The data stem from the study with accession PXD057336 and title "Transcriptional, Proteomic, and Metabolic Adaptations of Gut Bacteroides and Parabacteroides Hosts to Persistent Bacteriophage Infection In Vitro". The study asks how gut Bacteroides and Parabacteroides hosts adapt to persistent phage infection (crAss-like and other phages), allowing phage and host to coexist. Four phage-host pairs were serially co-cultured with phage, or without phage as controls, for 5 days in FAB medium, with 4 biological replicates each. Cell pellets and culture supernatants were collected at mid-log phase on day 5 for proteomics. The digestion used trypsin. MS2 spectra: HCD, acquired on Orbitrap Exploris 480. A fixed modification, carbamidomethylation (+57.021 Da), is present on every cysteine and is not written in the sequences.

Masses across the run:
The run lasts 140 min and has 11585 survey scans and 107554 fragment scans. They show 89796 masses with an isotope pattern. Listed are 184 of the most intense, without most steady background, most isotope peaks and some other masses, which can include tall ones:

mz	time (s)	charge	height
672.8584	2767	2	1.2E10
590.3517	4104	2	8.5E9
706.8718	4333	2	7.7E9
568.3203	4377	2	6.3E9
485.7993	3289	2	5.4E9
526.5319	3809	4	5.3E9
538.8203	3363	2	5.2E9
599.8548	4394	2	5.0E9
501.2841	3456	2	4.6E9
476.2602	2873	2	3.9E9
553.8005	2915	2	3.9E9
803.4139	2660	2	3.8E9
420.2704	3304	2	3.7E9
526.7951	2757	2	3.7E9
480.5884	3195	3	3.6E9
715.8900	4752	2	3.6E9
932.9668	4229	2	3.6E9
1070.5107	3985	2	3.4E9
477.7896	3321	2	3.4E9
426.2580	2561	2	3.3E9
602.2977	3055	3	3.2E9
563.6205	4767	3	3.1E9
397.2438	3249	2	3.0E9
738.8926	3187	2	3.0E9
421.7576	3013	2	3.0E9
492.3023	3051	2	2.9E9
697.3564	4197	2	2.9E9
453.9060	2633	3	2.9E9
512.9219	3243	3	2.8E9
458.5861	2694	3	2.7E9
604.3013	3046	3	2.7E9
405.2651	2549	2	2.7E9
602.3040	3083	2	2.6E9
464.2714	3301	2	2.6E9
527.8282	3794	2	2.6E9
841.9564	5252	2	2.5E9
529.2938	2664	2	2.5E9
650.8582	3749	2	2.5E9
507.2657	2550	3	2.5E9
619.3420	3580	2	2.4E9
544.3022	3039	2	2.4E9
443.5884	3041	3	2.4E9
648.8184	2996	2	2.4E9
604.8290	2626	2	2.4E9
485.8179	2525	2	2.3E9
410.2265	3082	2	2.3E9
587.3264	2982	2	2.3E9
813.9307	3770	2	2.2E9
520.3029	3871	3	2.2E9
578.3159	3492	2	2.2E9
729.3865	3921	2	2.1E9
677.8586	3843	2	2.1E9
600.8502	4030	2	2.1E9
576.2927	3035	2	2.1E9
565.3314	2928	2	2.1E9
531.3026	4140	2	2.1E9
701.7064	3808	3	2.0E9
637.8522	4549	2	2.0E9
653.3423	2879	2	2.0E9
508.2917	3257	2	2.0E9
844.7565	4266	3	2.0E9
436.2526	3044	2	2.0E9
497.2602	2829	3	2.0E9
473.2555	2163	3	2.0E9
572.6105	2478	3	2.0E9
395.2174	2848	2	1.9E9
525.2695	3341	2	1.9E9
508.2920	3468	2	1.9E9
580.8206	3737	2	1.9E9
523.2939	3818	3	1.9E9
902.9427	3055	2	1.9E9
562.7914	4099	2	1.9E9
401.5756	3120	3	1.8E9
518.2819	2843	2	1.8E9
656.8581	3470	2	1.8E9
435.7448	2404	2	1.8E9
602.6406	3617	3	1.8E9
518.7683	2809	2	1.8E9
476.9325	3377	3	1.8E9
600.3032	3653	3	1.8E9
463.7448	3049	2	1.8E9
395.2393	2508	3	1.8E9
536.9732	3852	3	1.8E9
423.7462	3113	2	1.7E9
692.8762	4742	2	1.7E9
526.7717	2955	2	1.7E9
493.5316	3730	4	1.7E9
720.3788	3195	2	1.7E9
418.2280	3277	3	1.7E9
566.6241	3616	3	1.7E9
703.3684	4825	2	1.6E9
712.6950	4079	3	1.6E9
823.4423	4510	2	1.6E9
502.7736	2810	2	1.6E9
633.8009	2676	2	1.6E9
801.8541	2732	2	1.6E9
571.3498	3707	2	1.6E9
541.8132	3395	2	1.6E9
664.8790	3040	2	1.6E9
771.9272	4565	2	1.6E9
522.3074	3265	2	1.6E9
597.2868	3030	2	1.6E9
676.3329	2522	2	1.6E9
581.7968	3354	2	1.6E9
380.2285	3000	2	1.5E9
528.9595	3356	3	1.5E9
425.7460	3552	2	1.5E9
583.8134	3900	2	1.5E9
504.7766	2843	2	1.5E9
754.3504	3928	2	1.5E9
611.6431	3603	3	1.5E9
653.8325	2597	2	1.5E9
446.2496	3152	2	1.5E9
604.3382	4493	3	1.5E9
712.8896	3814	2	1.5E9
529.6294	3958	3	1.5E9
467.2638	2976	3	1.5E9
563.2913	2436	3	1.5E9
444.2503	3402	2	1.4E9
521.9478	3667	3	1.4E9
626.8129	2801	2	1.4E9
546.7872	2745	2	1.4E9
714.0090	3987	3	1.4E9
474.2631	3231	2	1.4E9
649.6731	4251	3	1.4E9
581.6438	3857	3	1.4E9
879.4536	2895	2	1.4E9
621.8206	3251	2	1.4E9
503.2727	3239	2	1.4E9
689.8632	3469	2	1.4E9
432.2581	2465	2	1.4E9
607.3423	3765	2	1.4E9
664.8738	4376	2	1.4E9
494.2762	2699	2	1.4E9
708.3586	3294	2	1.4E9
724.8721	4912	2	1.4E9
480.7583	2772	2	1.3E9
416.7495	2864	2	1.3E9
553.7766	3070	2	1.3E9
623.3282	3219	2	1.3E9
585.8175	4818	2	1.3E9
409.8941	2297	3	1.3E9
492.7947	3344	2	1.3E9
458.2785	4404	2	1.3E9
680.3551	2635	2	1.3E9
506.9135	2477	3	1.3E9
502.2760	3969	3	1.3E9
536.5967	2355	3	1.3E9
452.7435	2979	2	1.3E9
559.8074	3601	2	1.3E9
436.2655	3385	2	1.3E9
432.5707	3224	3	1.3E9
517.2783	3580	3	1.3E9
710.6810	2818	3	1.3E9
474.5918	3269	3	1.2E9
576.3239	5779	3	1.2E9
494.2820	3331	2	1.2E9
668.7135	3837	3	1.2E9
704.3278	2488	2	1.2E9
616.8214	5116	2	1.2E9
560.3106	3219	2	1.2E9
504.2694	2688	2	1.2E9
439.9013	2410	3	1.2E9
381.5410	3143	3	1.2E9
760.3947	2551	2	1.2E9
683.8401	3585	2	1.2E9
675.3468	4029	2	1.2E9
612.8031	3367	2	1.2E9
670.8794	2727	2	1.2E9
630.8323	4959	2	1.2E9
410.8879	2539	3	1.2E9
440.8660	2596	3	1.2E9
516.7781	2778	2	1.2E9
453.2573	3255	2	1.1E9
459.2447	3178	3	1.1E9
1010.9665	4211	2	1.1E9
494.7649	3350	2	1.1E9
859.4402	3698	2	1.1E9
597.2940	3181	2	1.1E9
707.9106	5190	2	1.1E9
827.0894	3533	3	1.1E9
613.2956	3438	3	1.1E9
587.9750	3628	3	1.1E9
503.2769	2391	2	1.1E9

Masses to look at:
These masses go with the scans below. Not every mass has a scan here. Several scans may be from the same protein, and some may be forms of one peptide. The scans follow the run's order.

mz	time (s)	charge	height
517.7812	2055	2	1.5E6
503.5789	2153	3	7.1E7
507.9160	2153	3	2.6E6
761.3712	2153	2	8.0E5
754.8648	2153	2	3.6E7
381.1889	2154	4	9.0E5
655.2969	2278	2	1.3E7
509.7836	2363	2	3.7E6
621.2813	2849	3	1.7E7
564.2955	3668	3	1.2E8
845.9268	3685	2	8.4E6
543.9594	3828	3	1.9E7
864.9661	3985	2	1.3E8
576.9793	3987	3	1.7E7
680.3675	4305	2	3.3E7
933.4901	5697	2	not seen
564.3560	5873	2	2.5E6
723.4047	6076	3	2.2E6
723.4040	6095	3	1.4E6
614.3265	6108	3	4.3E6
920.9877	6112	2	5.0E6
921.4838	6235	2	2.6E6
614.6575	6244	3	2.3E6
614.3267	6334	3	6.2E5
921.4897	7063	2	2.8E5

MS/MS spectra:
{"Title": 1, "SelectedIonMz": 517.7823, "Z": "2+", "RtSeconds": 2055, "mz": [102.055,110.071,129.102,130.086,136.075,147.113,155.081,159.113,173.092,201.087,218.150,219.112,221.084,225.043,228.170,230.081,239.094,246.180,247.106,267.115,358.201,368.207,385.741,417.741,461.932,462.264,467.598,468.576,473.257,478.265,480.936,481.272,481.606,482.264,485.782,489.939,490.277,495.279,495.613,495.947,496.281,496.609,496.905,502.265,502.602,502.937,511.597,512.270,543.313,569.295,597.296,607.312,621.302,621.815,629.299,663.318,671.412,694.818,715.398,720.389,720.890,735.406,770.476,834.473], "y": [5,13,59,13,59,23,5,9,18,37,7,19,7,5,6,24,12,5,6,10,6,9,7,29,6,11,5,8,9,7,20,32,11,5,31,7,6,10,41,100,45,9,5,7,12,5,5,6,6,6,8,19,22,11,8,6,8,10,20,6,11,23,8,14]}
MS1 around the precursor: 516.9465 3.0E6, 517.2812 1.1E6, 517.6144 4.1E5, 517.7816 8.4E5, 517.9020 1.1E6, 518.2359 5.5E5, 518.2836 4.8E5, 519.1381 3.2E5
Proposed peptide: AEVKELM(ox)AK
Assignment confidence: near certain
Source protein: Arginine--tRNA ligase (argS, A0A3E4L2C0, Bacteroides intestinalis)
Peak labels: 147.113 is y1 | 218.150 is y2 | 478.265 is y4 | 607.312 is y5 | 735.406 is y6 | 368.207 is y6 2+ | 834.473 is y7 | 417.741 is y7 2+ | 482.264 is y8 2+ | 201.087 is b2 | 129.102 is y1-H2O | 130.086 is y1-NH3 | 543.313 is y5-CH4SO | 671.412 is y6-CH4SO | 770.476 is y7-CH4SO | 385.741 is y7-CH4SO 2+ | 473.257 is y8-H2O 2+ | 173.092 is a2 | 485.782 is prec-CH4SO 2+ | 102.055 is Imm-E

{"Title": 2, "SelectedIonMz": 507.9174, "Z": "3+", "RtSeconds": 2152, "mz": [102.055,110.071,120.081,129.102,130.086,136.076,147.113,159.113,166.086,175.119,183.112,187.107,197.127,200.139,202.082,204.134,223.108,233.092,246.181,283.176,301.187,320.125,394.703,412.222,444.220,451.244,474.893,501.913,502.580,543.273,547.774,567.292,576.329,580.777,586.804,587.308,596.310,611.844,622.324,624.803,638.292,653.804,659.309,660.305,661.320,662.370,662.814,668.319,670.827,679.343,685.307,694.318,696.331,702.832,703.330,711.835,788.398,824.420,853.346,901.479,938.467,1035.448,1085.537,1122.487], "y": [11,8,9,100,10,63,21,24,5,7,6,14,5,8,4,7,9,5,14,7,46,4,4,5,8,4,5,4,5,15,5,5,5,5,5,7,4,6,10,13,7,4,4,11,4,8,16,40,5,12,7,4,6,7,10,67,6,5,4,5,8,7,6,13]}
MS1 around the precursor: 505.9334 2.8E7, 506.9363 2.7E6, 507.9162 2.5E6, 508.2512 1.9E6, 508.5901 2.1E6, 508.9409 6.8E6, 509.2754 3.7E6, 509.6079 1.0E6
Proposed peptide: VSSYFNKEHEPGK
Assignment confidence: near certain
Source protein: UvrABC system protein C (uvrC, A0A412PJN3, Bacteroides intestinalis)
Peak labels: 147.113 is y1 | 204.134 is y2 | 301.187 is y3 | 567.292 is y5 | 696.331 is y6 | 824.420 is y7 | 938.467 is y8 | 1085.537 is y9 | 543.273 is y9 2+ | 624.803 is y10 2+ | 668.319 is y11 2+ | 711.835 is y12 2+ | 474.893 is y12 3+ | 187.107 is b2 | 129.102 is y1-H2O | 130.086 is y1-NH3 | 283.176 is y3-H2O | 412.222 is y4-H2O | 659.309 is y11-H2O 2+ | 702.832 is y12-H2O 2+ | 159.113 is a2 | 501.913 is prec-H2O 3+ | 102.055 is Imm-E | 110.071 is Imm-H | 120.081 is Imm-F | 136.076 is Imm-Y | 703.330 is y12-H2O 2+ isotope

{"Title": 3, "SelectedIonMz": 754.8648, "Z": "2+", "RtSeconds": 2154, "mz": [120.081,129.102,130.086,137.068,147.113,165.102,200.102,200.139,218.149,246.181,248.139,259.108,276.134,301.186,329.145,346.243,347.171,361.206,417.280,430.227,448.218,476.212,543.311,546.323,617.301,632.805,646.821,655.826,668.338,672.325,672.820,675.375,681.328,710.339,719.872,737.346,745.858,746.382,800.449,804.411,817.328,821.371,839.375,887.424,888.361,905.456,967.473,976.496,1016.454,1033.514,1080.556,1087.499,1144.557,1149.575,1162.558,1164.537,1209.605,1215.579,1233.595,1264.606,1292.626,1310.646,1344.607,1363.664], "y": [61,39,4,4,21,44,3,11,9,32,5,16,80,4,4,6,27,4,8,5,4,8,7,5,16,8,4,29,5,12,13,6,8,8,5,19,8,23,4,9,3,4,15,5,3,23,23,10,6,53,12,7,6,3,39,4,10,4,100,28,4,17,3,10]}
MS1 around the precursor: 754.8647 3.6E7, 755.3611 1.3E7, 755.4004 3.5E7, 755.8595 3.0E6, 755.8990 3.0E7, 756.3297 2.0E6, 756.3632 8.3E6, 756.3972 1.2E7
Proposed peptide: FQAEGATEEEAKAK
Assignment confidence: near certain
Source protein: Arginine--tRNA ligase (argS, A0A3E4L2C0, Bacteroides intestinalis)
Peak labels: 147.113 is y1 | 218.149 is y2 | 346.243 is y3 | 417.280 is y4 | 546.323 is y5 | 675.375 is y6 | 804.411 is y7 | 905.456 is y8 | 976.496 is y9 | 1033.514 is y10 | 1162.558 is y11 | 1233.595 is y12 | 617.301 is y12 2+ | 681.328 is y13 2+ | 276.134 is b2 | 347.171 is b3 | 476.212 is b4 | 129.102 is y1-H2O | 130.086 is y1-NH3 | 1144.557 is y11-H2O | 1215.579 is y12-H2O | 672.325 is y13-H2O 2+ | 259.108 is b2-NH3 | 817.328 is b8-NH3 | 1344.607 is b13-H2O | 248.139 is a2 | 448.218 is a4 | 745.858 is prec-H2O 2+ | 200.102 is internal QA | 329.145 is internal QAE | 120.081 is Imm-F
Probably co-isolated: AKTEIKEGYEDVK (2+), giving 200.139 is b2 | 246.181 is y2 | 301.186 is b3 | 361.206 is y3 | 430.227 is b4 | 543.311 is b5 | 710.339 is y6 | 800.449 is b7 | 839.375 is y7 | 967.473 is y8 | 1080.556 is y9 | 1149.575 is b10 | 1209.605 is y10 | 1264.606 is b11 | 1310.646 is y11 | 1363.664 is b12

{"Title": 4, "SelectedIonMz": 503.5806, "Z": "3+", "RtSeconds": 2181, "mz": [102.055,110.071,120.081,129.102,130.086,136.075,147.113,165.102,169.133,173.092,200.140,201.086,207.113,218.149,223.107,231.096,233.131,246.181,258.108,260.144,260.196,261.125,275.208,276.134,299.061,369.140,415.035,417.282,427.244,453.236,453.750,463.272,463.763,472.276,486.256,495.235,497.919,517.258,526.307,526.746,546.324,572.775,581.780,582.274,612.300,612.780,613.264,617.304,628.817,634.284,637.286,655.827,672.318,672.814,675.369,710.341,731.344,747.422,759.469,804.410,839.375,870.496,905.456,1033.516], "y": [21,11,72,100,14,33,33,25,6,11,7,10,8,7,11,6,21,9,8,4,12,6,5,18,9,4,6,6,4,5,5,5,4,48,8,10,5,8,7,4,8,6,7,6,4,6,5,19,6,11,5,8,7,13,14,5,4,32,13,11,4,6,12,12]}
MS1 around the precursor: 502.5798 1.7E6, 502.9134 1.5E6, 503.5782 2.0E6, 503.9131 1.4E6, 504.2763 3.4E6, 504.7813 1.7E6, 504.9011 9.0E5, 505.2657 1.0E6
Same neutral mass as scan 3, at another charge and at about the same time. The peaks in common include that scan's y2, y4, y5, y6, y7, y8, y10 and y12 2+.
Proposed peptide: FQAEGATEEEAKAK
Assignment confidence: near certain
Source protein: Arginine--tRNA ligase (argS, A0A3E4L2C0, Bacteroides intestinalis)
Peak labels: 147.113 is y1 | 218.149 is y2 | 417.282 is y4 | 546.324 is y5 | 675.369 is y6 | 804.410 is y7 | 905.456 is y8 | 453.236 is y8 2+ | 1033.516 is y10 | 517.258 is y10 2+ | 581.780 is y11 2+ | 617.304 is y12 2+ | 276.134 is b2 | 129.102 is y1-H2O | 130.086 is y1-NH3 | 200.140 is y2-H2O | 572.775 is y11-H2O 2+ | 672.318 is y13-H2O 2+ | 637.286 is b12-H2O 2+ | 258.108 is internal AEG | 102.055 is Imm-E | 120.081 is Imm-F

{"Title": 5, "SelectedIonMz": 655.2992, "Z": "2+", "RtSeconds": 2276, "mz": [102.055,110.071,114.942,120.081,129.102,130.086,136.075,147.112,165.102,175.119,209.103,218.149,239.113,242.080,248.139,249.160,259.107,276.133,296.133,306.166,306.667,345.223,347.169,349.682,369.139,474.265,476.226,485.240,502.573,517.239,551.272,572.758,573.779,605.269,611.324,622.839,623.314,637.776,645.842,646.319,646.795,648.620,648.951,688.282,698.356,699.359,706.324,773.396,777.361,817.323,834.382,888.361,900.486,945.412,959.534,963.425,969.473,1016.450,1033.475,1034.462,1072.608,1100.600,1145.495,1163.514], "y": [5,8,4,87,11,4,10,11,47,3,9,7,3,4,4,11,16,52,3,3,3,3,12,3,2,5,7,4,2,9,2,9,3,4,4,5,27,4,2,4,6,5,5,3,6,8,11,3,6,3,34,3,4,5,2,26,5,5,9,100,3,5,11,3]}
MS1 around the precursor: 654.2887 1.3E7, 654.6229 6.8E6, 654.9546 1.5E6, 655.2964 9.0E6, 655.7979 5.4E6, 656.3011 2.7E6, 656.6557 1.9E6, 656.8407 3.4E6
Compared with scan 3, this peptide measures about 199.13 Da lighter. Recurring here: that scan's b2, b3, y1 and y2. Moved by the same mass: scan 3's y8 to 706.324 (y6 here), y9 to 777.361 (y7 here), y10 to 834.382 (y8 here), y11 to 963.425 (y9 here), y12 to 1034.462 (y10 here).
Proposed peptide: FQAEGATEEEAK
Assignment confidence: near certain
Source protein: Arginine--tRNA ligase (argS, A0A3E4L2C0, Bacteroides intestinalis)
Peak labels: 147.112 is y1 | 218.149 is y2 | 706.324 is y6 | 777.361 is y7 | 834.382 is y8 | 963.425 is y9 | 1034.462 is y10 | 276.133 is b2 | 347.169 is b3 | 129.102 is y1-H2O | 130.086 is y1-NH3 | 1016.450 is y10-H2O | 572.758 is y11-H2O 2+ | 259.107 is b2-NH3 | 248.139 is a2 | 102.055 is Imm-E | 120.081 is Imm-F

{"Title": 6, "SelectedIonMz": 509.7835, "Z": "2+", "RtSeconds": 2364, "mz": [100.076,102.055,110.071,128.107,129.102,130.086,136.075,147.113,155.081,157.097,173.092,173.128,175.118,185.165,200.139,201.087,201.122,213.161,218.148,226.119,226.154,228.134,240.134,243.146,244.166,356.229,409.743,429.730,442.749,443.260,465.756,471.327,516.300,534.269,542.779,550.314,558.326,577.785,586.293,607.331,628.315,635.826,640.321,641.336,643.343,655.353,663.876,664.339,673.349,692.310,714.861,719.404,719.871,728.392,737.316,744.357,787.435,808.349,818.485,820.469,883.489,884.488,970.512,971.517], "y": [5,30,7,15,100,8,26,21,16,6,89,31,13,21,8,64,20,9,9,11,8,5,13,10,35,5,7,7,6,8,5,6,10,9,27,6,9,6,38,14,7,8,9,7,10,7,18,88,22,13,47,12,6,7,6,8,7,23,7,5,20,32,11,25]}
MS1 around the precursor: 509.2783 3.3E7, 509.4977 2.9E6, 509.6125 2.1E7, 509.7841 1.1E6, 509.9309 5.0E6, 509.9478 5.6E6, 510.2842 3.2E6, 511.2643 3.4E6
Relative to scan 1, the neutral mass is about 16.00 Da lighter. Shared peaks include scan 1's b2, y1 and y2. Shifted by that mass, divided by the ion's charge: that scan's y6 to 719.404, y7 to 818.485, y7 2+ to 409.743.
Proposed peptide: AEVKELMAK
Assignment confidence: very likely
Source protein: Arginine--tRNA ligase (argS, A0A3E4L2C0, Bacteroides intestinalis)
Peak labels: 147.113 is y1 | 218.148 is y2 | 719.404 is y6 | 818.485 is y7 | 409.743 is y7 2+ | 201.087 is b2 | 129.102 is y1-H2O | 130.086 is y1-NH3 | 200.139 is y2-H2O | 201.122 is y2-NH3 | 465.756 is y8-NH3 2+ | 173.092 is a2 | 102.055 is Imm-E
Probably co-isolated: AELNKSPLDDAKPK (3+), giving 244.166 is y2 | 558.326 is y5 | 643.343 is b6 | 673.349 is y6 | 883.489 is y8

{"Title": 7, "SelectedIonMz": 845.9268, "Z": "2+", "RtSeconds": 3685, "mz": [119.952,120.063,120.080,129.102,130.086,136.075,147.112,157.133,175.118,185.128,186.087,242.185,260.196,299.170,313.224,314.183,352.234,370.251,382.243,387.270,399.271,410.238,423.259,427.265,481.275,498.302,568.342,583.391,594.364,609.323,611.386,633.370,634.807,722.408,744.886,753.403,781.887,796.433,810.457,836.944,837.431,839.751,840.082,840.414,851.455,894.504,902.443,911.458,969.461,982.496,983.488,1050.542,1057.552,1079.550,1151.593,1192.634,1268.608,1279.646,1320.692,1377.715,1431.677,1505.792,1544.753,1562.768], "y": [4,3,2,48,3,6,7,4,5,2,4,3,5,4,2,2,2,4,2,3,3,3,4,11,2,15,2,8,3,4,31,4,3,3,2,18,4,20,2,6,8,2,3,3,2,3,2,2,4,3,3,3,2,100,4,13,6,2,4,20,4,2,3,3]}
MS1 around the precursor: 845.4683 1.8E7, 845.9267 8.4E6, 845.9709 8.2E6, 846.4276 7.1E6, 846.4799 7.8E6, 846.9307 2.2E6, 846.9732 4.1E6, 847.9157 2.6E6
Proposed peptide: KGPEQTAQEIGEYLK
Assignment confidence: very likely
Source protein: Arginine--tRNA ligase (argS, A0A3E4L2C0, Bacteroides intestinalis)
Peak labels: 147.112 is y1 | 260.196 is y2 | 423.259 is y3 | 609.323 is y5 | 722.408 is y6 | 851.455 is y7 | 1050.542 is y9 | 1151.593 is y10 | 1279.646 is y11 | 1562.768 is y14 | 781.887 is y14 2+ | 840.414 is b8 | 969.461 is b9 | 1268.608 is b12 | 634.807 is b12 2+ | 1431.677 is b13 | 1544.753 is b14 | 129.102 is y1-H2O | 130.086 is y1-NH3 | 242.185 is y2-H2O | 136.075 is Imm-Y
Probably co-isolated: ALKGQIPADYPYVVR (2+), giving 175.118 is y1 | 185.128 is b2 | 313.224 is b3 | 498.302 is b5 | 611.386 is b6 | 633.370 is y5 | 796.433 is y6 | 894.504 is b9 | 911.458 is y7 | 982.496 is y8 | 1079.550 is y9 | 1192.634 is y10 | 1320.692 is y11 | 1377.715 is y12

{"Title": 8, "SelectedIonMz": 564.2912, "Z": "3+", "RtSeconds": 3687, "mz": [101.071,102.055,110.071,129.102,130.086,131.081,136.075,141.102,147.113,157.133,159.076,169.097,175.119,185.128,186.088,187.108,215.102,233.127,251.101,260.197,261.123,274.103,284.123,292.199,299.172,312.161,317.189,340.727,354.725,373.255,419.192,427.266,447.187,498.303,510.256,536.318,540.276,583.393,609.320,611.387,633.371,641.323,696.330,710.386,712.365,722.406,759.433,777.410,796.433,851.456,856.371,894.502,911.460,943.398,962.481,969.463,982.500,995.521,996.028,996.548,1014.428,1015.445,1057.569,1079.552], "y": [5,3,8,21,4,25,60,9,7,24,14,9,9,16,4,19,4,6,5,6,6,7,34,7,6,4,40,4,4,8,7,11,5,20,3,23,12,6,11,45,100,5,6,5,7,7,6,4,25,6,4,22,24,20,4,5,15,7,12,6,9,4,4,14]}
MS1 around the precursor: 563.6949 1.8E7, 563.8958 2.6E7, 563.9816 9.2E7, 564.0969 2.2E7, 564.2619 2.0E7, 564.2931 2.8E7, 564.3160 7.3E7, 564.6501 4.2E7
The same neutral mass as scan 7, at another charge and at about the same time. Recurring here: scan 7's b9, y1, y2, y5, y6 and y7.
Proposed peptide: KGPEQTAQEIGEYLK
Assignment confidence: near certain
Source protein: Arginine--tRNA ligase (argS, A0A3E4L2C0, Bacteroides intestinalis)
Peak labels: 147.113 is y1 | 260.197 is y2 | 609.320 is y5 | 722.406 is y6 | 851.456 is y7 | 540.276 is b5 | 641.323 is b6 | 712.365 is b7 | 969.463 is b9 | 129.102 is y1-H2O | 130.086 is y1-NH3 | 962.481 is y8-NH3 | 696.330 is y12-NH3 2+ | 169.097 is b2-NH3 | 312.161 is b6-H2O 2+ | 101.071 is Imm-Q | 102.055 is Imm-E | 136.075 is Imm-Y
Probably co-isolated: ALKGQIPADYPYVVR (3+), giving 175.119 is y1 | 185.128 is b2 | 373.255 is y3 | 498.303 is b5 | 536.318 is y4 | 611.387 is b6 | 633.371 is y5 | 796.433 is y6 | 894.502 is b9 | 911.460 is y7 | 982.500 is y8 | 1057.569 is b10 | 1079.552 is y9

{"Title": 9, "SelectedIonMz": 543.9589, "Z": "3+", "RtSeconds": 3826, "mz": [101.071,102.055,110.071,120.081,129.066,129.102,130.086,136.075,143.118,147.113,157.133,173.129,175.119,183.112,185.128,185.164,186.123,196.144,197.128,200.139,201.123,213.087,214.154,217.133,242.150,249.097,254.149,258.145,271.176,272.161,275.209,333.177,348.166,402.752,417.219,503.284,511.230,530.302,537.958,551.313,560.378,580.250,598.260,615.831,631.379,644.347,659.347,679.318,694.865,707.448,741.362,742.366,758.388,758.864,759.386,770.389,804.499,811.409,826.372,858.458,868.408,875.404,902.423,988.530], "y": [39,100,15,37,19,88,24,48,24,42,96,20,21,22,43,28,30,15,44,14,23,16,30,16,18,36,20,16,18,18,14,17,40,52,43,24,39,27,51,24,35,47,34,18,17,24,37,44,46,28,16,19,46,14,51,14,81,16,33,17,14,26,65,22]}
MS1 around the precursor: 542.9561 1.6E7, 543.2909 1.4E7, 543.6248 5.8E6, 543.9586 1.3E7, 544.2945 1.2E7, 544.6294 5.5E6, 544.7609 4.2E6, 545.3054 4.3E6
Proposed peptide: QIASELDEIKGIGEK
Assignment confidence: near certain
Source protein: UvrABC system protein C (uvrC, A0A412PJN3, Bacteroides intestinalis)
Peak labels: 147.113 is y1 | 333.177 is y3 | 503.284 is y5 | 631.379 is y6 | 988.530 is y9 | 551.313 is y10 2+ | 615.831 is y11 2+ | 659.347 is y12 2+ | 694.865 is y13 2+ | 242.150 is b2 | 129.102 is y1-H2O | 130.086 is y1-NH3 | 258.145 is y2-H2O | 868.408 is b8-H2O | 101.071 is a1 | 214.154 is a2 | 537.958 is prec-H2O 3+ | 102.055 is Imm-E
Probably co-isolated: ISALQQEVNNLQNR (3+), giving 175.119 is y1 | 201.123 is b2 | 272.161 is b3 | 417.219 is y3 | 530.302 is y4 | 644.347 is y5 | 758.388 is y6

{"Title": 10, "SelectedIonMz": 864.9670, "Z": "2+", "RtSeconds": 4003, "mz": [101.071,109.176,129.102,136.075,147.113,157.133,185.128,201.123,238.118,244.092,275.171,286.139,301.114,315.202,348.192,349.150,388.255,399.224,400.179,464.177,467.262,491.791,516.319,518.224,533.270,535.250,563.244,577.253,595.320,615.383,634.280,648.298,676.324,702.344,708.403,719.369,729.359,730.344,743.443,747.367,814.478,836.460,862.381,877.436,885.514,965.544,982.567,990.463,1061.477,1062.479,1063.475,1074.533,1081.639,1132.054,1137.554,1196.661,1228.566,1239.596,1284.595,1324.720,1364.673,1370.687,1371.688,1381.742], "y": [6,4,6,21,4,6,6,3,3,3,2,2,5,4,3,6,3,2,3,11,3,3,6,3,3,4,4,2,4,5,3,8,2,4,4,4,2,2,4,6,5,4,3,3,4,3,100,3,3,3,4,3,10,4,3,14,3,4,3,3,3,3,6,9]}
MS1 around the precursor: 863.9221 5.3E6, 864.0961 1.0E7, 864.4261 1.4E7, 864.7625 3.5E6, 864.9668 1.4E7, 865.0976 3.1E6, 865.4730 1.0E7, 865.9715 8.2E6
Proposed peptide: ALYGQDVPAAQVQLQK
Assignment confidence: near certain
Source protein: Arginine--tRNA ligase (argS, A0A3E4L2C0, Bacteroides intestinalis)
Peak labels: 147.113 is y1 | 275.171 is y2 | 388.255 is y3 | 516.319 is y4 | 615.383 is y5 | 743.443 is y6 | 814.478 is y7 | 885.514 is y8 | 982.567 is y9 | 491.791 is y9 2+ | 1081.639 is y10 | 1196.661 is y11 | 1324.720 is y12 | 1381.742 is y13 | 185.128 is b2 | 348.192 is b3 | 533.270 is b5 | 648.298 is b6 | 747.367 is b7 | 129.102 is y1-H2O | 965.544 is y9-NH3 | 729.359 is b7-H2O | 730.344 is b7-NH3 | 157.133 is a2 | 719.369 is a7 | 244.092 is internal QD | 301.114 is internal GQD | 349.150 is internal YGQ | 400.179 is internal GQDV | 464.177 is internal YGQD | 467.262 is internal PAAQV | 595.320 is internal PAAQVQ | 101.071 is Imm-Q | 136.075 is Imm-Y
Probably co-isolated: ISQDGNEFTVKPIVAQADVNQCR (3+), giving 201.123 is b2 | 577.253 is y4 | 676.324 is y5 | 862.381 is y7 | 1061.477 is y9 | 1370.687 is y12

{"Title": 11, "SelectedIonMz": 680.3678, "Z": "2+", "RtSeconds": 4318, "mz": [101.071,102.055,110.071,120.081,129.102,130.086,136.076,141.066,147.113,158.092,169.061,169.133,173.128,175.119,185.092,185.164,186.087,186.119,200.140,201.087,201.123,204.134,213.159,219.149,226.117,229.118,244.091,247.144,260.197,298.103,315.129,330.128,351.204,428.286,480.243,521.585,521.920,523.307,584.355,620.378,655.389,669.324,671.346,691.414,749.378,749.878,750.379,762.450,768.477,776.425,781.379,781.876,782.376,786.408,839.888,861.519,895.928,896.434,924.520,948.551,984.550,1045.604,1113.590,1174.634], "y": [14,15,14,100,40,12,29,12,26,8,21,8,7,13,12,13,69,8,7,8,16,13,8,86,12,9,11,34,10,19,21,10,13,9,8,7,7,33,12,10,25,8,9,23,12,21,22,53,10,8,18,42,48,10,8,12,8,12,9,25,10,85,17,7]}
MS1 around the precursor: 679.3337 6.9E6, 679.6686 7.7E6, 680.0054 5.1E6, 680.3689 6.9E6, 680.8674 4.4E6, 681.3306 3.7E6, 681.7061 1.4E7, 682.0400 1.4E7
Proposed peptide: ANEPSVAAFNVIK
Assignment confidence: near certain
Source protein: Arginine--tRNA ligase (argS, A0A3E4L2C0, Bacteroides intestinalis)
Peak labels: 147.113 is y1 | 260.197 is y2 | 620.378 is y5 | 691.414 is y6 | 762.450 is y7 | 861.519 is y8 | 948.551 is y9 | 1045.604 is y10 | 523.307 is y10 2+ | 186.087 is b2 | 315.129 is b3 | 669.324 is b7 | 129.102 is y1-H2O | 130.086 is y1-NH3 | 169.061 is b2-NH3 | 298.103 is b3-NH3 | 158.092 is a2 | 185.092 is internal PS | 185.164 is internal VI-CO | 213.159 is internal VI | 244.091 is internal NE | 102.055 is Imm-E | 120.081 is Imm-F
Probably co-isolated: FVEDTIAAAPGLR (2+), giving 175.119 is y1 | 247.144 is b2 | 584.355 is y6 | 655.389 is y7 | 768.477 is y8 | 984.550 is y10 | 1113.590 is y11

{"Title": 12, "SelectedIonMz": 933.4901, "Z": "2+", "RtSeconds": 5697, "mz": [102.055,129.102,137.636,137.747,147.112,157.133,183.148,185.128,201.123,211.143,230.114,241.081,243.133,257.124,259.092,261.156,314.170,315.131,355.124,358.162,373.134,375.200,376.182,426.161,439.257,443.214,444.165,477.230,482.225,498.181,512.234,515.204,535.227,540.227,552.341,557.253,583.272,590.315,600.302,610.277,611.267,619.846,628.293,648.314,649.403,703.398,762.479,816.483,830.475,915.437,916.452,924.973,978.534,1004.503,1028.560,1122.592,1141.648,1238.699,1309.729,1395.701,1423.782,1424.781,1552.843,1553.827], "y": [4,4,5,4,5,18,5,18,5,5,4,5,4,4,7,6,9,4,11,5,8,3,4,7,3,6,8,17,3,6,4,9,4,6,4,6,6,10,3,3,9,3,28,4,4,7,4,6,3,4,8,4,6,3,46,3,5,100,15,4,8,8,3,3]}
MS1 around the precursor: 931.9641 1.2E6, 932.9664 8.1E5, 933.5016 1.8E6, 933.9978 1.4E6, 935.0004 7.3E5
Proposed peptide: AIEENAPLPDLLITDGGK
Assignment confidence: very likely
Source protein: UvrABC system protein C (uvrC, A0A412PJN3, Bacteroides intestinalis)
Peak labels: 147.112 is y1 | 261.156 is y3 | 376.182 is y4 | 477.230 is y5 | 590.315 is y6 | 703.398 is y7 | 816.483 is y8 | 1028.560 is y10 | 1141.648 is y11 | 1238.699 is y12 | 619.846 is y12 2+ | 1309.729 is y13 | 1423.782 is y14 | 185.128 is b2 | 314.170 is b3 | 443.214 is b4 | 557.253 is b5 | 628.293 is b6 | 129.102 is y1-H2O | 540.227 is b5-NH3 | 610.277 is b6-H2O | 611.267 is b6-NH3 | 157.133 is a2 | 600.302 is a6 | 924.973 is prec-NH3 2+ | 183.148 is internal PL-CO | 211.143 is internal PL | 241.081 is internal EE-H2O | 243.133 is internal IE | 259.092 is internal EE | 315.131 is internal ENA | 355.124 is internal EEN-H2O | 373.134 is internal EEN | 439.257 is internal LPDL | 552.341 is internal PDLLI | 102.055 is Imm-E | 1424.781 is y14 isotope

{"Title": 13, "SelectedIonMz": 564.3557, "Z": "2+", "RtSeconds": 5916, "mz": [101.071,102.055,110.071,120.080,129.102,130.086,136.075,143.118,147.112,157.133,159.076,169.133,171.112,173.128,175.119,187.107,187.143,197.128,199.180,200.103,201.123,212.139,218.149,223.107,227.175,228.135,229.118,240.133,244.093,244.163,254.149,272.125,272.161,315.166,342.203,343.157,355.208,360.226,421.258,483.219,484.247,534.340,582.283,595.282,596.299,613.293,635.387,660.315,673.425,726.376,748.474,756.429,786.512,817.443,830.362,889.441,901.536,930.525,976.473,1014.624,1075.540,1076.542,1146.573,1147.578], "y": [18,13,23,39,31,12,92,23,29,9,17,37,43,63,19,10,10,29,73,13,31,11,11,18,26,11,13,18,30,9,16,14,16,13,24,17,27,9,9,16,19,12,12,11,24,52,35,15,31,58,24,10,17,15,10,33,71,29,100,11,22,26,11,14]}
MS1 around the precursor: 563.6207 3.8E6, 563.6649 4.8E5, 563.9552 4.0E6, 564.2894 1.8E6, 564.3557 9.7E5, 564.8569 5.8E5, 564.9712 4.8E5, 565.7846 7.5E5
Proposed peptide: LLDLSILNVK
Assignment confidence: near certain
Source protein: UvrABC system protein C (uvrC, A0A412PJN3, Bacteroides intestinalis)
Peak labels: 147.112 is y1 | 360.226 is y3 | 673.425 is y6 | 786.512 is y7 | 901.536 is y8 | 1014.624 is y9 | 227.175 is b2 | 342.203 is b3 | 129.102 is y1-H2O | 130.086 is y1-NH3 | 199.180 is a2
Probably co-isolated: IGTVGDAVSYIEEHAK (3+), giving 171.112 is b2 | 218.149 is y2 | 272.161 is b3 | 355.208 is y3 | 613.293 is y5 | 726.376 is y6 | 889.441 is y7 | 976.473 is y8 | 1075.540 is y9

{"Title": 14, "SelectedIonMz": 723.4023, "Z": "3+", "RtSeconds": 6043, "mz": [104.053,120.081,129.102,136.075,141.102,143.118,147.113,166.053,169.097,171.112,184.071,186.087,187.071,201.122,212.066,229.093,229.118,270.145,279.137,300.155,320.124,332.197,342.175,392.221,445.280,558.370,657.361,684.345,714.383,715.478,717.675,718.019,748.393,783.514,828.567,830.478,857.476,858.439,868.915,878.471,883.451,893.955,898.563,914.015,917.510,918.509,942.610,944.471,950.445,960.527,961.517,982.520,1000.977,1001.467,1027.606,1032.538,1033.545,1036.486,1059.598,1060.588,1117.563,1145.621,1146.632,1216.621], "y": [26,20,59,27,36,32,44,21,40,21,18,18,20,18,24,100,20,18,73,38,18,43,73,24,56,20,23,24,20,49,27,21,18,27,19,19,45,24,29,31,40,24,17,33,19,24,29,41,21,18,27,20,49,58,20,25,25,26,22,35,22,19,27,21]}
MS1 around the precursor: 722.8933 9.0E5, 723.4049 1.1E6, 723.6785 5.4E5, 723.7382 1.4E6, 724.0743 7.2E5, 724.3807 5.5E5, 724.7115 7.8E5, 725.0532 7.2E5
Proposed peptide: NNLLGNALANIVMAN(deam)GNKVVK
Assignment confidence: likely
Competing matches: NNLLGNALANIVMANGN(deam)KVVK - long shot
Localization is not certain.
Source protein: Arginine--tRNA ligase (argS, A0A3E4L2C0, Bacteroides intestinalis), if the peptide is right
Peak labels under the best match: 147.113 is y1 | 830.478 is y8 | 961.517 is y9 | 1060.588 is y10 | 857.476 is y17 2+ | 914.015 is y18 2+ | 229.093 is b2 | 342.175 is b3 | 129.102 is y1-H2O | 212.066 is b2-NH3 | 104.053 is Imm-M

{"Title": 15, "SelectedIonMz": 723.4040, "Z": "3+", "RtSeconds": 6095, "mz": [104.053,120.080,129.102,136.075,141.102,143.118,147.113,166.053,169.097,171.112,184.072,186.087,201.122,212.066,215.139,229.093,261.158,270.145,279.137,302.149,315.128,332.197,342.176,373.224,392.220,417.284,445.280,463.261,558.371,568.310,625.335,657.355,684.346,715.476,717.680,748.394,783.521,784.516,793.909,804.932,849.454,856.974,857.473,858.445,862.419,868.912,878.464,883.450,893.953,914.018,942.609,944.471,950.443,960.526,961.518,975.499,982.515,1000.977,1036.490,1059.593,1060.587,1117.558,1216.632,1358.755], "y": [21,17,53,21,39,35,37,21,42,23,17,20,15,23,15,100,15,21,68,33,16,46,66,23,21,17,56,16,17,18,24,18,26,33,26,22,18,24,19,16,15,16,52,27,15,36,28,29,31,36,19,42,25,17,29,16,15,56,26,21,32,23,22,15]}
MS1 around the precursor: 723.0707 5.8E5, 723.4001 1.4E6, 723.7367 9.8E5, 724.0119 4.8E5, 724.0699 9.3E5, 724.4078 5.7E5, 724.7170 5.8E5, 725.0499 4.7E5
Proposed peptide: NNLLGNALANIVMAN(deam)GNKVVK
Assignment confidence: toss-up
Competing matches: NNLLGNALANIVMANGN(deam)KVVK - long shot
Localization is not certain.
Source protein: Arginine--tRNA ligase (argS, A0A3E4L2C0, Bacteroides intestinalis), if the peptide is right
Peak labels under the best match: 147.113 is y1 | 961.518 is y9 | 1060.587 is y10 | 1358.755 is y13 | 857.473 is y17 2+ | 914.018 is y18 2+ | 229.093 is b2 | 342.176 is b3 | 129.102 is y1-H2O | 212.066 is b2-NH3 | 104.053 is Imm-M

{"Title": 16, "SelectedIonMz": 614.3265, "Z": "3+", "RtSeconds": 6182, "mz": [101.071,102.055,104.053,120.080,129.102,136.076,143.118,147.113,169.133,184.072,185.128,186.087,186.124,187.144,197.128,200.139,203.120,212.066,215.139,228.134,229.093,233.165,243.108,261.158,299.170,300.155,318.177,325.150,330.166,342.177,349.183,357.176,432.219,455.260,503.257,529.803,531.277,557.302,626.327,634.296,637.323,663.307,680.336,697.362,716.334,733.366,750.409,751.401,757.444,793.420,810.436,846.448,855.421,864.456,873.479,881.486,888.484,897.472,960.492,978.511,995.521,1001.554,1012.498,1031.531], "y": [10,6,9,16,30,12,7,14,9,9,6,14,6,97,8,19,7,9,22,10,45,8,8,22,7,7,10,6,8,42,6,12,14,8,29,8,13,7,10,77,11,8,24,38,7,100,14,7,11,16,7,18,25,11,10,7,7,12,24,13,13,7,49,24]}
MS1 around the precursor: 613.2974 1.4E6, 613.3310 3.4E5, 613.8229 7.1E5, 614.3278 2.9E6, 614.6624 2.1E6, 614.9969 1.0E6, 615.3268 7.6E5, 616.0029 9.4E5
Proposed peptide: NNLLGNALANIVMANGNK
Assignment confidence: near certain
Source protein: Arginine--tRNA ligase (argS, A0A3E4L2C0, Bacteroides intestinalis)
Peak labels: 147.113 is y1 | 261.158 is y2 | 318.177 is y3 | 432.219 is y4 | 503.257 is y5 | 634.296 is y6 | 733.366 is y7 | 846.448 is y8 | 960.492 is y9 | 1031.531 is y10 | 750.409 is y15 2+ | 229.093 is b2 | 342.177 is b3 | 455.260 is b4 | 626.327 is b6 | 697.362 is b7 | 881.486 is b9 | 995.521 is b10 | 129.102 is y1-H2O | 716.334 is y7-NH3 | 212.066 is b2-NH3 | 325.150 is b3-NH3 | 680.336 is b7-NH3 | 793.420 is b8-NH3 | 864.456 is b9-NH3 | 185.128 is internal AL | 186.087 is internal NA | 200.139 is internal NL-CO | 228.134 is internal NL | 243.108 is internal GNA | 299.170 is internal NAL | 104.053 is Imm-M

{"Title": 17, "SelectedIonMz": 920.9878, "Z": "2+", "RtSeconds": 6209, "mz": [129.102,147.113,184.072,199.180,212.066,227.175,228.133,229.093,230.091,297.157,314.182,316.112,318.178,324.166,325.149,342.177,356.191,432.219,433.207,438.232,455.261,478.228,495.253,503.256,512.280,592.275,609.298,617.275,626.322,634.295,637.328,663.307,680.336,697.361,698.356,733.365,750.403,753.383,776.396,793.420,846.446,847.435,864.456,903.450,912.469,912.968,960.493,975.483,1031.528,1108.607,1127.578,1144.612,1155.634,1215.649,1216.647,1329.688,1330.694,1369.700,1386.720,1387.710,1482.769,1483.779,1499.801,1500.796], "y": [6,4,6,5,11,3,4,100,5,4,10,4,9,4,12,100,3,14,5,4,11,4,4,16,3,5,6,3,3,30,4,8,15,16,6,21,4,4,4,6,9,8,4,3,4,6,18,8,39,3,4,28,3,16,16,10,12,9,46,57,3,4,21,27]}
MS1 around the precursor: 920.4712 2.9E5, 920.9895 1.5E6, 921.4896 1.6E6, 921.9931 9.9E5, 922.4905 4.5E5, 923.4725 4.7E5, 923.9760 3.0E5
Same neutral mass as scan 16, in a different charge state and at about the same time. Shared peaks include scan 16's y4, y5, y6, y7, y8, y9, y10 and y15 2+.
Proposed peptide: NNLLGNALANIVMANGNK
Assignment confidence: near certain
Source protein: Arginine--tRNA ligase (argS, A0A3E4L2C0, Bacteroides intestinalis)
Peak labels: 147.113 is y1 | 318.178 is y3 | 432.219 is y4 | 503.256 is y5 | 634.295 is y6 | 733.365 is y7 | 846.446 is y8 | 960.493 is y9 | 1031.528 is y10 | 1144.612 is y11 | 1215.649 is y12 | 1329.688 is y13 | 1386.720 is y14 | 1499.801 is y15 | 750.403 is y15 2+ | 229.093 is b2 | 342.177 is b3 | 455.261 is b4 | 512.280 is b5 | 626.322 is b6 | 697.361 is b7 | 1108.607 is b11 | 129.102 is y1-H2O | 617.275 is y6-NH3 | 1127.578 is y11-NH3 | 1482.769 is y15-NH3 | 212.066 is b2-NH3 | 324.166 is b3-H2O | 325.149 is b3-NH3 | 438.232 is b4-NH3 | 495.253 is b5-NH3 | 609.298 is b6-NH3 | 680.336 is b7-NH3 | 793.420 is b8-NH3 | 864.456 is b9-NH3 | 314.182 is a3 | 912.469 is prec-NH3 2+ | 199.180 is internal LL-CO | 227.175 is internal LL | 228.133 is internal NL | 356.191 is internal LGNA | 912.968 is prec-NH3 2+ isotope | 1216.647 is y12 isotope | 1330.694 is y13 isotope | 1483.779 is y15-NH3 isotope | 1500.796 is y15 isotope

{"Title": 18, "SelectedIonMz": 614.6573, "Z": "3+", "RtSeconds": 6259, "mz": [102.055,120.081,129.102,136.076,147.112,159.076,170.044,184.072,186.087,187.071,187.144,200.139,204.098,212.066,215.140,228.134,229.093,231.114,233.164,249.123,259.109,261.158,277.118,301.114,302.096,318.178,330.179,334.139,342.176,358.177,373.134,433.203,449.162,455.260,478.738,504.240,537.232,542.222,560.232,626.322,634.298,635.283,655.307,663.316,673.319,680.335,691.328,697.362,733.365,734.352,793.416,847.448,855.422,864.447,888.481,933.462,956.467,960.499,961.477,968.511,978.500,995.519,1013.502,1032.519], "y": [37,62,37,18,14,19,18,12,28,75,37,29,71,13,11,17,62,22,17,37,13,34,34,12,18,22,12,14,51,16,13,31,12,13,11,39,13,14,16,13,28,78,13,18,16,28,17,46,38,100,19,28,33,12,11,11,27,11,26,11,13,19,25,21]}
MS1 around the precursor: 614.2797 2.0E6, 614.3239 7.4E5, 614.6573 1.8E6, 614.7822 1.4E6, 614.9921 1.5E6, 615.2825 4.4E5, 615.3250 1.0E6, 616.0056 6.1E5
Relative to scan 17, this peptide measures about 0.99 Da heavier. Shared peaks include that scan's b2, b3, b4, b6, b7, y1 and y3. Shifted by that mass: scan 17's y4 to 433.203, y5 to 504.240, y6 to 635.283, y7 to 734.352, y8 to 847.448.
Proposed peptide: NNLLGNALANIVMAN(deam)GNK
Assignment confidence: near certain
Source protein: Arginine--tRNA ligase (argS, A0A3E4L2C0, Bacteroides intestinalis)
Peak labels: 147.112 is y1 | 261.158 is y2 | 318.178 is y3 | 433.203 is y4 | 504.240 is y5 | 635.283 is y6 | 734.352 is y7 | 847.448 is y8 | 961.477 is y9 | 1032.519 is y10 | 864.447 is y17 2+ | 229.093 is b2 | 342.176 is b3 | 455.260 is b4 | 626.322 is b6 | 697.362 is b7 | 995.519 is b10 | 129.102 is y1-H2O | 212.066 is b2-NH3 | 680.335 is b7-NH3 | 793.416 is b8-NH3 | 978.500 is b10-NH3 | 159.076 is internal AN(deam)-CO | 186.087 is internal NA | 187.071 is internal AN(deam) | 200.139 is internal NL-CO | 228.134 is internal NL | 231.114 is internal VM

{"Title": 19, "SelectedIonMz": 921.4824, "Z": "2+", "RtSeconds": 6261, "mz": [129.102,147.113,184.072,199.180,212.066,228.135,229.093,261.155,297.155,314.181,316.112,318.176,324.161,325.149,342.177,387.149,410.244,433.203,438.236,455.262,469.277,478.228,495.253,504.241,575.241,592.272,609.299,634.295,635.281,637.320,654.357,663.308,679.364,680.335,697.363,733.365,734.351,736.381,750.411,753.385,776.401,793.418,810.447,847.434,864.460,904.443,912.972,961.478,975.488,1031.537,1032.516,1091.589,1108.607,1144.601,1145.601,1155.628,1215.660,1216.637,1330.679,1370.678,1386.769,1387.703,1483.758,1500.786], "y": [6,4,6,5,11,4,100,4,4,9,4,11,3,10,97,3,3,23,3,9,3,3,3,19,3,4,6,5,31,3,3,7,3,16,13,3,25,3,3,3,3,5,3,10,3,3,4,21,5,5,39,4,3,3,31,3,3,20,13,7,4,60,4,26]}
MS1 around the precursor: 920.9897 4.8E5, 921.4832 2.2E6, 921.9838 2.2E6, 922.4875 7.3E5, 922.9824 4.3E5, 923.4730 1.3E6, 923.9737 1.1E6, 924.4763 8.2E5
The same neutral mass as scan 18, at another charge and at about the same time. Shared peaks include scan 18's y4, y5, y6, y7, y8, y9, y10 and y17 2+.
Proposed peptide: NNLLGNALANIVMAN(deam)GNK
Assignment confidence: near certain
Source protein: Arginine--tRNA ligase (argS, A0A3E4L2C0, Bacteroides intestinalis)
Peak labels: 147.113 is y1 | 261.155 is y2 | 318.176 is y3 | 433.203 is y4 | 504.241 is y5 | 635.281 is y6 | 734.351 is y7 | 847.434 is y8 | 961.478 is y9 | 1032.516 is y10 | 1145.601 is y11 | 1216.637 is y12 | 1330.679 is y13 | 1387.703 is y14 | 1500.786 is y15 | 864.460 is y17 2+ | 229.093 is b2 | 342.177 is b3 | 455.262 is b4 | 697.363 is b7 | 810.447 is b8 | 1108.607 is b11 | 129.102 is y1-H2O | 1370.678 is y14-NH3 | 1483.758 is y15-NH3 | 212.066 is b2-NH3 | 325.149 is b3-NH3 | 438.236 is b4-NH3 | 495.253 is b5-NH3 | 609.299 is b6-NH3 | 680.335 is b7-NH3 | 793.418 is b8-NH3 | 1091.589 is b11-NH3 | 314.181 is a3 | 912.972 is prec-NH3 2+ | 228.135 is internal NL

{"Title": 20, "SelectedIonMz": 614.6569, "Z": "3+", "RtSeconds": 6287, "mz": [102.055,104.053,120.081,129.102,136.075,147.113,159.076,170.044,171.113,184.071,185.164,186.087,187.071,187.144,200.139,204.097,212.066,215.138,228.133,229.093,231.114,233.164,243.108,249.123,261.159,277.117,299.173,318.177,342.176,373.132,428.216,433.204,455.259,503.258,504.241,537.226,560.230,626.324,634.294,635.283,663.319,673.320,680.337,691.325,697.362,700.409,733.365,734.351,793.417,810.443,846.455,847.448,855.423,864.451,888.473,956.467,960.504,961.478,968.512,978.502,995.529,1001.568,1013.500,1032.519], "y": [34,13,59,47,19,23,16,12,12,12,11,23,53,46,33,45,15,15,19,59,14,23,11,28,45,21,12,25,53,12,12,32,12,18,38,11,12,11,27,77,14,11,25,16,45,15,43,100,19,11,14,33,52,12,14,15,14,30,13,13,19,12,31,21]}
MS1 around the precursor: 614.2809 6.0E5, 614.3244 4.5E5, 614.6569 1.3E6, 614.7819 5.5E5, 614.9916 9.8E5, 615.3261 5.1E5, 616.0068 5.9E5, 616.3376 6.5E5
Same precursor as scan 18 and at about the same time. The peaks in common include that scan's y3, y4, y5, y6, y7, y9, y10 and y17 2+.
Proposed peptide: NNLLGNALANIVMAN(deam)GNK
Assignment confidence: near certain
Source protein: Arginine--tRNA ligase (argS, A0A3E4L2C0, Bacteroides intestinalis)
Peak labels: 147.113 is y1 | 261.159 is y2 | 318.177 is y3 | 433.204 is y4 | 504.241 is y5 | 635.283 is y6 | 734.351 is y7 | 961.478 is y9 | 1032.519 is y10 | 864.451 is y17 2+ | 229.093 is b2 | 342.176 is b3 | 455.259 is b4 | 626.324 is b6 | 697.362 is b7 | 810.443 is b8 | 995.529 is b10 | 129.102 is y1-H2O | 212.066 is b2-NH3 | 680.337 is b7-NH3 | 793.417 is b8-NH3 | 978.502 is b10-NH3 | 159.076 is internal AN(deam)-CO | 171.113 is internal LG | 186.087 is internal NA | 187.071 is internal AN(deam) | 200.139 is internal NL-CO | 228.133 is internal NL | 231.114 is internal VM | 243.108 is internal GNA | 299.173 is internal NAL | 104.053 is Imm-M

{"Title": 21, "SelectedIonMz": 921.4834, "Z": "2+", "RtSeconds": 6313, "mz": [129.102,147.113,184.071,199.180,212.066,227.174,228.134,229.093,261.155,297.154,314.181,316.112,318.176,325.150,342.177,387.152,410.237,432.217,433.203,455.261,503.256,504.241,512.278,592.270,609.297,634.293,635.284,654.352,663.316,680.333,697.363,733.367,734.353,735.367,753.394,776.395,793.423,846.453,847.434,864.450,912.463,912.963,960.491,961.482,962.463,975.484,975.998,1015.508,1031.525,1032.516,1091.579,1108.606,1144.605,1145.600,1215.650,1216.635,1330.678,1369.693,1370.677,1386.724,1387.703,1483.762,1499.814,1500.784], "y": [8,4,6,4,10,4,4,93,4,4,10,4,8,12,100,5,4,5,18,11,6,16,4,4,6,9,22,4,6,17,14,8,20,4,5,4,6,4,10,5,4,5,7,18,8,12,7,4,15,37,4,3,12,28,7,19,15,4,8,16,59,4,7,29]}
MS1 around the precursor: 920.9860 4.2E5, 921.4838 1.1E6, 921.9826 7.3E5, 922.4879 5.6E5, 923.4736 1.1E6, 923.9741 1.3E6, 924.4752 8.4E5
Same precursor as scan 19. Shared peaks include scan 19's y9, y10, y11, y12, y13, y14, y15 and y17 2+.
Proposed peptide: NNLLGNALANIVMAN(deam)GNK
Assignment confidence: very likely
Source protein: Arginine--tRNA ligase (argS, A0A3E4L2C0, Bacteroides intestinalis)
Peak labels: 147.113 is y1 | 261.155 is y2 | 318.176 is y3 | 433.203 is y4 | 504.241 is y5 | 635.284 is y6 | 734.353 is y7 | 847.434 is y8 | 961.482 is y9 | 1032.516 is y10 | 1145.600 is y11 | 1216.635 is y12 | 1330.678 is y13 | 1387.703 is y14 | 1500.784 is y15 | 864.450 is y17 2+ | 229.093 is b2 | 342.177 is b3 | 455.261 is b4 | 512.278 is b5 | 697.363 is b7 | 1108.606 is b11 | 129.102 is y1-H2O | 1370.677 is y14-NH3 | 1483.762 is y15-NH3 | 212.066 is b2-NH3 | 325.150 is b3-NH3 | 609.297 is b6-NH3 | 680.333 is b7-NH3 | 793.423 is b8-NH3 | 1091.579 is b11-NH3 | 314.181 is a3 | 912.963 is prec-NH3 2+ | 199.180 is internal LL-CO | 227.174 is internal LL | 228.134 is internal NL

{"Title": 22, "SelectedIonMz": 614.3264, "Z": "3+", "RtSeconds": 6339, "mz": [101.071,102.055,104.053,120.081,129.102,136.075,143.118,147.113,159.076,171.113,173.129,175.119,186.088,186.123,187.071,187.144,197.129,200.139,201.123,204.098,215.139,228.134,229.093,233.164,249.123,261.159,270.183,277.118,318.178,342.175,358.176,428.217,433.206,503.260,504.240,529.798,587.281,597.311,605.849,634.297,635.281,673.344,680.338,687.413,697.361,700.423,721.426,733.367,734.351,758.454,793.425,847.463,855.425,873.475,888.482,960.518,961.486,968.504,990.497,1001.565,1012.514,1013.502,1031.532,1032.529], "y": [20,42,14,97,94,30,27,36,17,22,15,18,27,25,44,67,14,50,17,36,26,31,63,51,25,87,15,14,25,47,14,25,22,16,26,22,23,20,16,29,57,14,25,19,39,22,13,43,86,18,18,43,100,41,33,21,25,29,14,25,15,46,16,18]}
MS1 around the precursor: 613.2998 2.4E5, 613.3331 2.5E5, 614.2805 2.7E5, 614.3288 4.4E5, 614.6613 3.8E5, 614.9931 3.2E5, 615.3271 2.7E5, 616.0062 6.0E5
Same precursor as scan 16, but 3 min later. Recurring here: that scan's b7, y1, y2, y3, y5, y6, y7 and y10.
Proposed peptide: NNLLGNALANIVMANGNK
Assignment confidence: near certain
Source protein: Arginine--tRNA ligase (argS, A0A3E4L2C0, Bacteroides intestinalis)
Peak labels: 147.113 is y1 | 261.159 is y2 | 318.178 is y3 | 503.260 is y5 | 634.297 is y6 | 733.367 is y7 | 1031.532 is y10 | 229.093 is b2 | 342.175 is b3 | 697.361 is b7 | 129.102 is y1-H2O | 680.338 is b7-NH3 | 793.425 is b8-NH3 | 104.053 is Imm-M | 1032.529 is y10 isotope

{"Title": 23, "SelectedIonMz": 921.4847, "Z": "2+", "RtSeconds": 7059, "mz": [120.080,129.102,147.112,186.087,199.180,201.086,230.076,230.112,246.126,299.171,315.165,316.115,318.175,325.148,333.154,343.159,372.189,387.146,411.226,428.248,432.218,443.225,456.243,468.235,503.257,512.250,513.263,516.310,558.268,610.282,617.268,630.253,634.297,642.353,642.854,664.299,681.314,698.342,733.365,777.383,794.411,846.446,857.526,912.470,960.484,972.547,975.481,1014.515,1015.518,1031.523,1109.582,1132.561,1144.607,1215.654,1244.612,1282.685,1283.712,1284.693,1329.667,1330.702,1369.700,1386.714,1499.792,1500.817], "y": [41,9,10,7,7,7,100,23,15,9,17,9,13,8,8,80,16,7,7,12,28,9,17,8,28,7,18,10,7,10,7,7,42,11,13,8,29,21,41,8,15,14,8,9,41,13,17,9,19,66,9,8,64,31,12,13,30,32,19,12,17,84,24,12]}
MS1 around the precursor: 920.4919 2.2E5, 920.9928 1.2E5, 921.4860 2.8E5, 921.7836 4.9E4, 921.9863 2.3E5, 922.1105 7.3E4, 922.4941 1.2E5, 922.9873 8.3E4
Relative to scan 17, the neutral mass is about 0.99 Da heavier. The peaks in common include scan 17's y7, y8, y9, y10, y11, y12, y14 and y15. Shifted by that mass: scan 17's b4 to 456.243, b5 to 513.263, b7 to 698.342, b11 to 1109.582.
Proposed peptide: NN(deam)LLGNALANIVMANGNK
Assignment confidence: likely
Competing matches: N(deam)NLLGNALANIVMANGNK - long shot
Localization is not certain.
Source protein: Arginine--tRNA ligase (argS, A0A3E4L2C0, Bacteroides intestinalis)
Peak labels under the best match: 147.112 is y1 | 318.175 is y3 | 432.218 is y4 | 503.257 is y5 | 634.297 is y6 | 733.365 is y7 | 846.446 is y8 | 960.484 is y9 | 1031.523 is y10 | 1144.607 is y11 | 1215.654 is y12 | 1386.714 is y14 | 1499.792 is y15 | 230.076 is b2 | 343.159 is b3 | 456.243 is b4 | 513.263 is b5 | 698.342 is b7 | 1109.582 is b11 | 129.102 is y1-H2O | 617.268 is y6-NH3 | 325.148 is b3-H2O | 610.282 is b6-NH3 | 681.314 is b7-NH3 | 315.165 is a3 | 428.248 is a4 | 912.470 is prec-H2O 2+ | 186.087 is internal NA | 299.171 is internal NAL

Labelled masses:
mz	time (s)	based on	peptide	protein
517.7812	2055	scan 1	AEVKELM(ox)AK	argS
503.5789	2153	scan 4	FQAEGATEEEAKAK	argS
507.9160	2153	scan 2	VSSYFNKEHEPGK	uvrC
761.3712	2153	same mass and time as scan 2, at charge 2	VSSYFNKEHEPGK	uvrC
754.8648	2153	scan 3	FQAEGATEEEAKAK	argS
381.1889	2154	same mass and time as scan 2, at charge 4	VSSYFNKEHEPGK	uvrC
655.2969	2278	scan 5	FQAEGATEEEAK	argS
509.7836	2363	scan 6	AEVKELMAK	argS
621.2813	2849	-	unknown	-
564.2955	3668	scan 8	KGPEQTAQEIGEYLK	argS
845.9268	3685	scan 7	KGPEQTAQEIGEYLK	argS
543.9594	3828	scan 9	QIASELDEIKGIGEK	uvrC
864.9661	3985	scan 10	ALYGQDVPAAQVQLQK	argS
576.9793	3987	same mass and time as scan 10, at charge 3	ALYGQDVPAAQVQLQK	argS
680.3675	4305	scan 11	ANEPSVAAFNVIK	argS
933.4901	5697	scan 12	AIEENAPLPDLLITDGGK	uvrC
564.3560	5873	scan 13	LLDLSILNVK	uvrC
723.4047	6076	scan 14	NNLLGNALANIVMAN(deam)GNKVVK (uncertain)	argS, if the peptide is right
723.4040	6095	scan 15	NNLLGNALANIVMAN(deam)GNKVVK (uncertain)	argS, if the peptide is right
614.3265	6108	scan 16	NNLLGNALANIVMANGNK	argS
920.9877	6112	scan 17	NNLLGNALANIVMANGNK	argS
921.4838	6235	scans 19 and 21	NNLLGNALANIVMAN(deam)GNK	argS
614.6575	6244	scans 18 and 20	NNLLGNALANIVMAN(deam)GNK	argS
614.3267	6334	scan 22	NNLLGNALANIVMANGNK	argS
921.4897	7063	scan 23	NN(deam)LLGNALANIVMANGNK (site uncertain)	argS

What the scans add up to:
- Scans 1, 3, 4, 5, 6, 7, 8, 10, 11, 16, 17, 18, 19, 20, 21, 22 and 23: 7 peptides of Arginine--tRNA ligase (argS, A0A3E4L2C0, Bacteroides intestinalis). These scans cover residues 17-32, 54-81, 138-155 and 209-231 of its 605 residues. Scans 14 and 15 may belong here too.
- Scans 2, 9, 12 and 13: 4 peptides of UvrABC system protein C (uvrC, A0A412PJN3, Bacteroides intestinalis). These scans cover residues 49-61, 353-362, 459-476 and 553-567 of its 611 residues.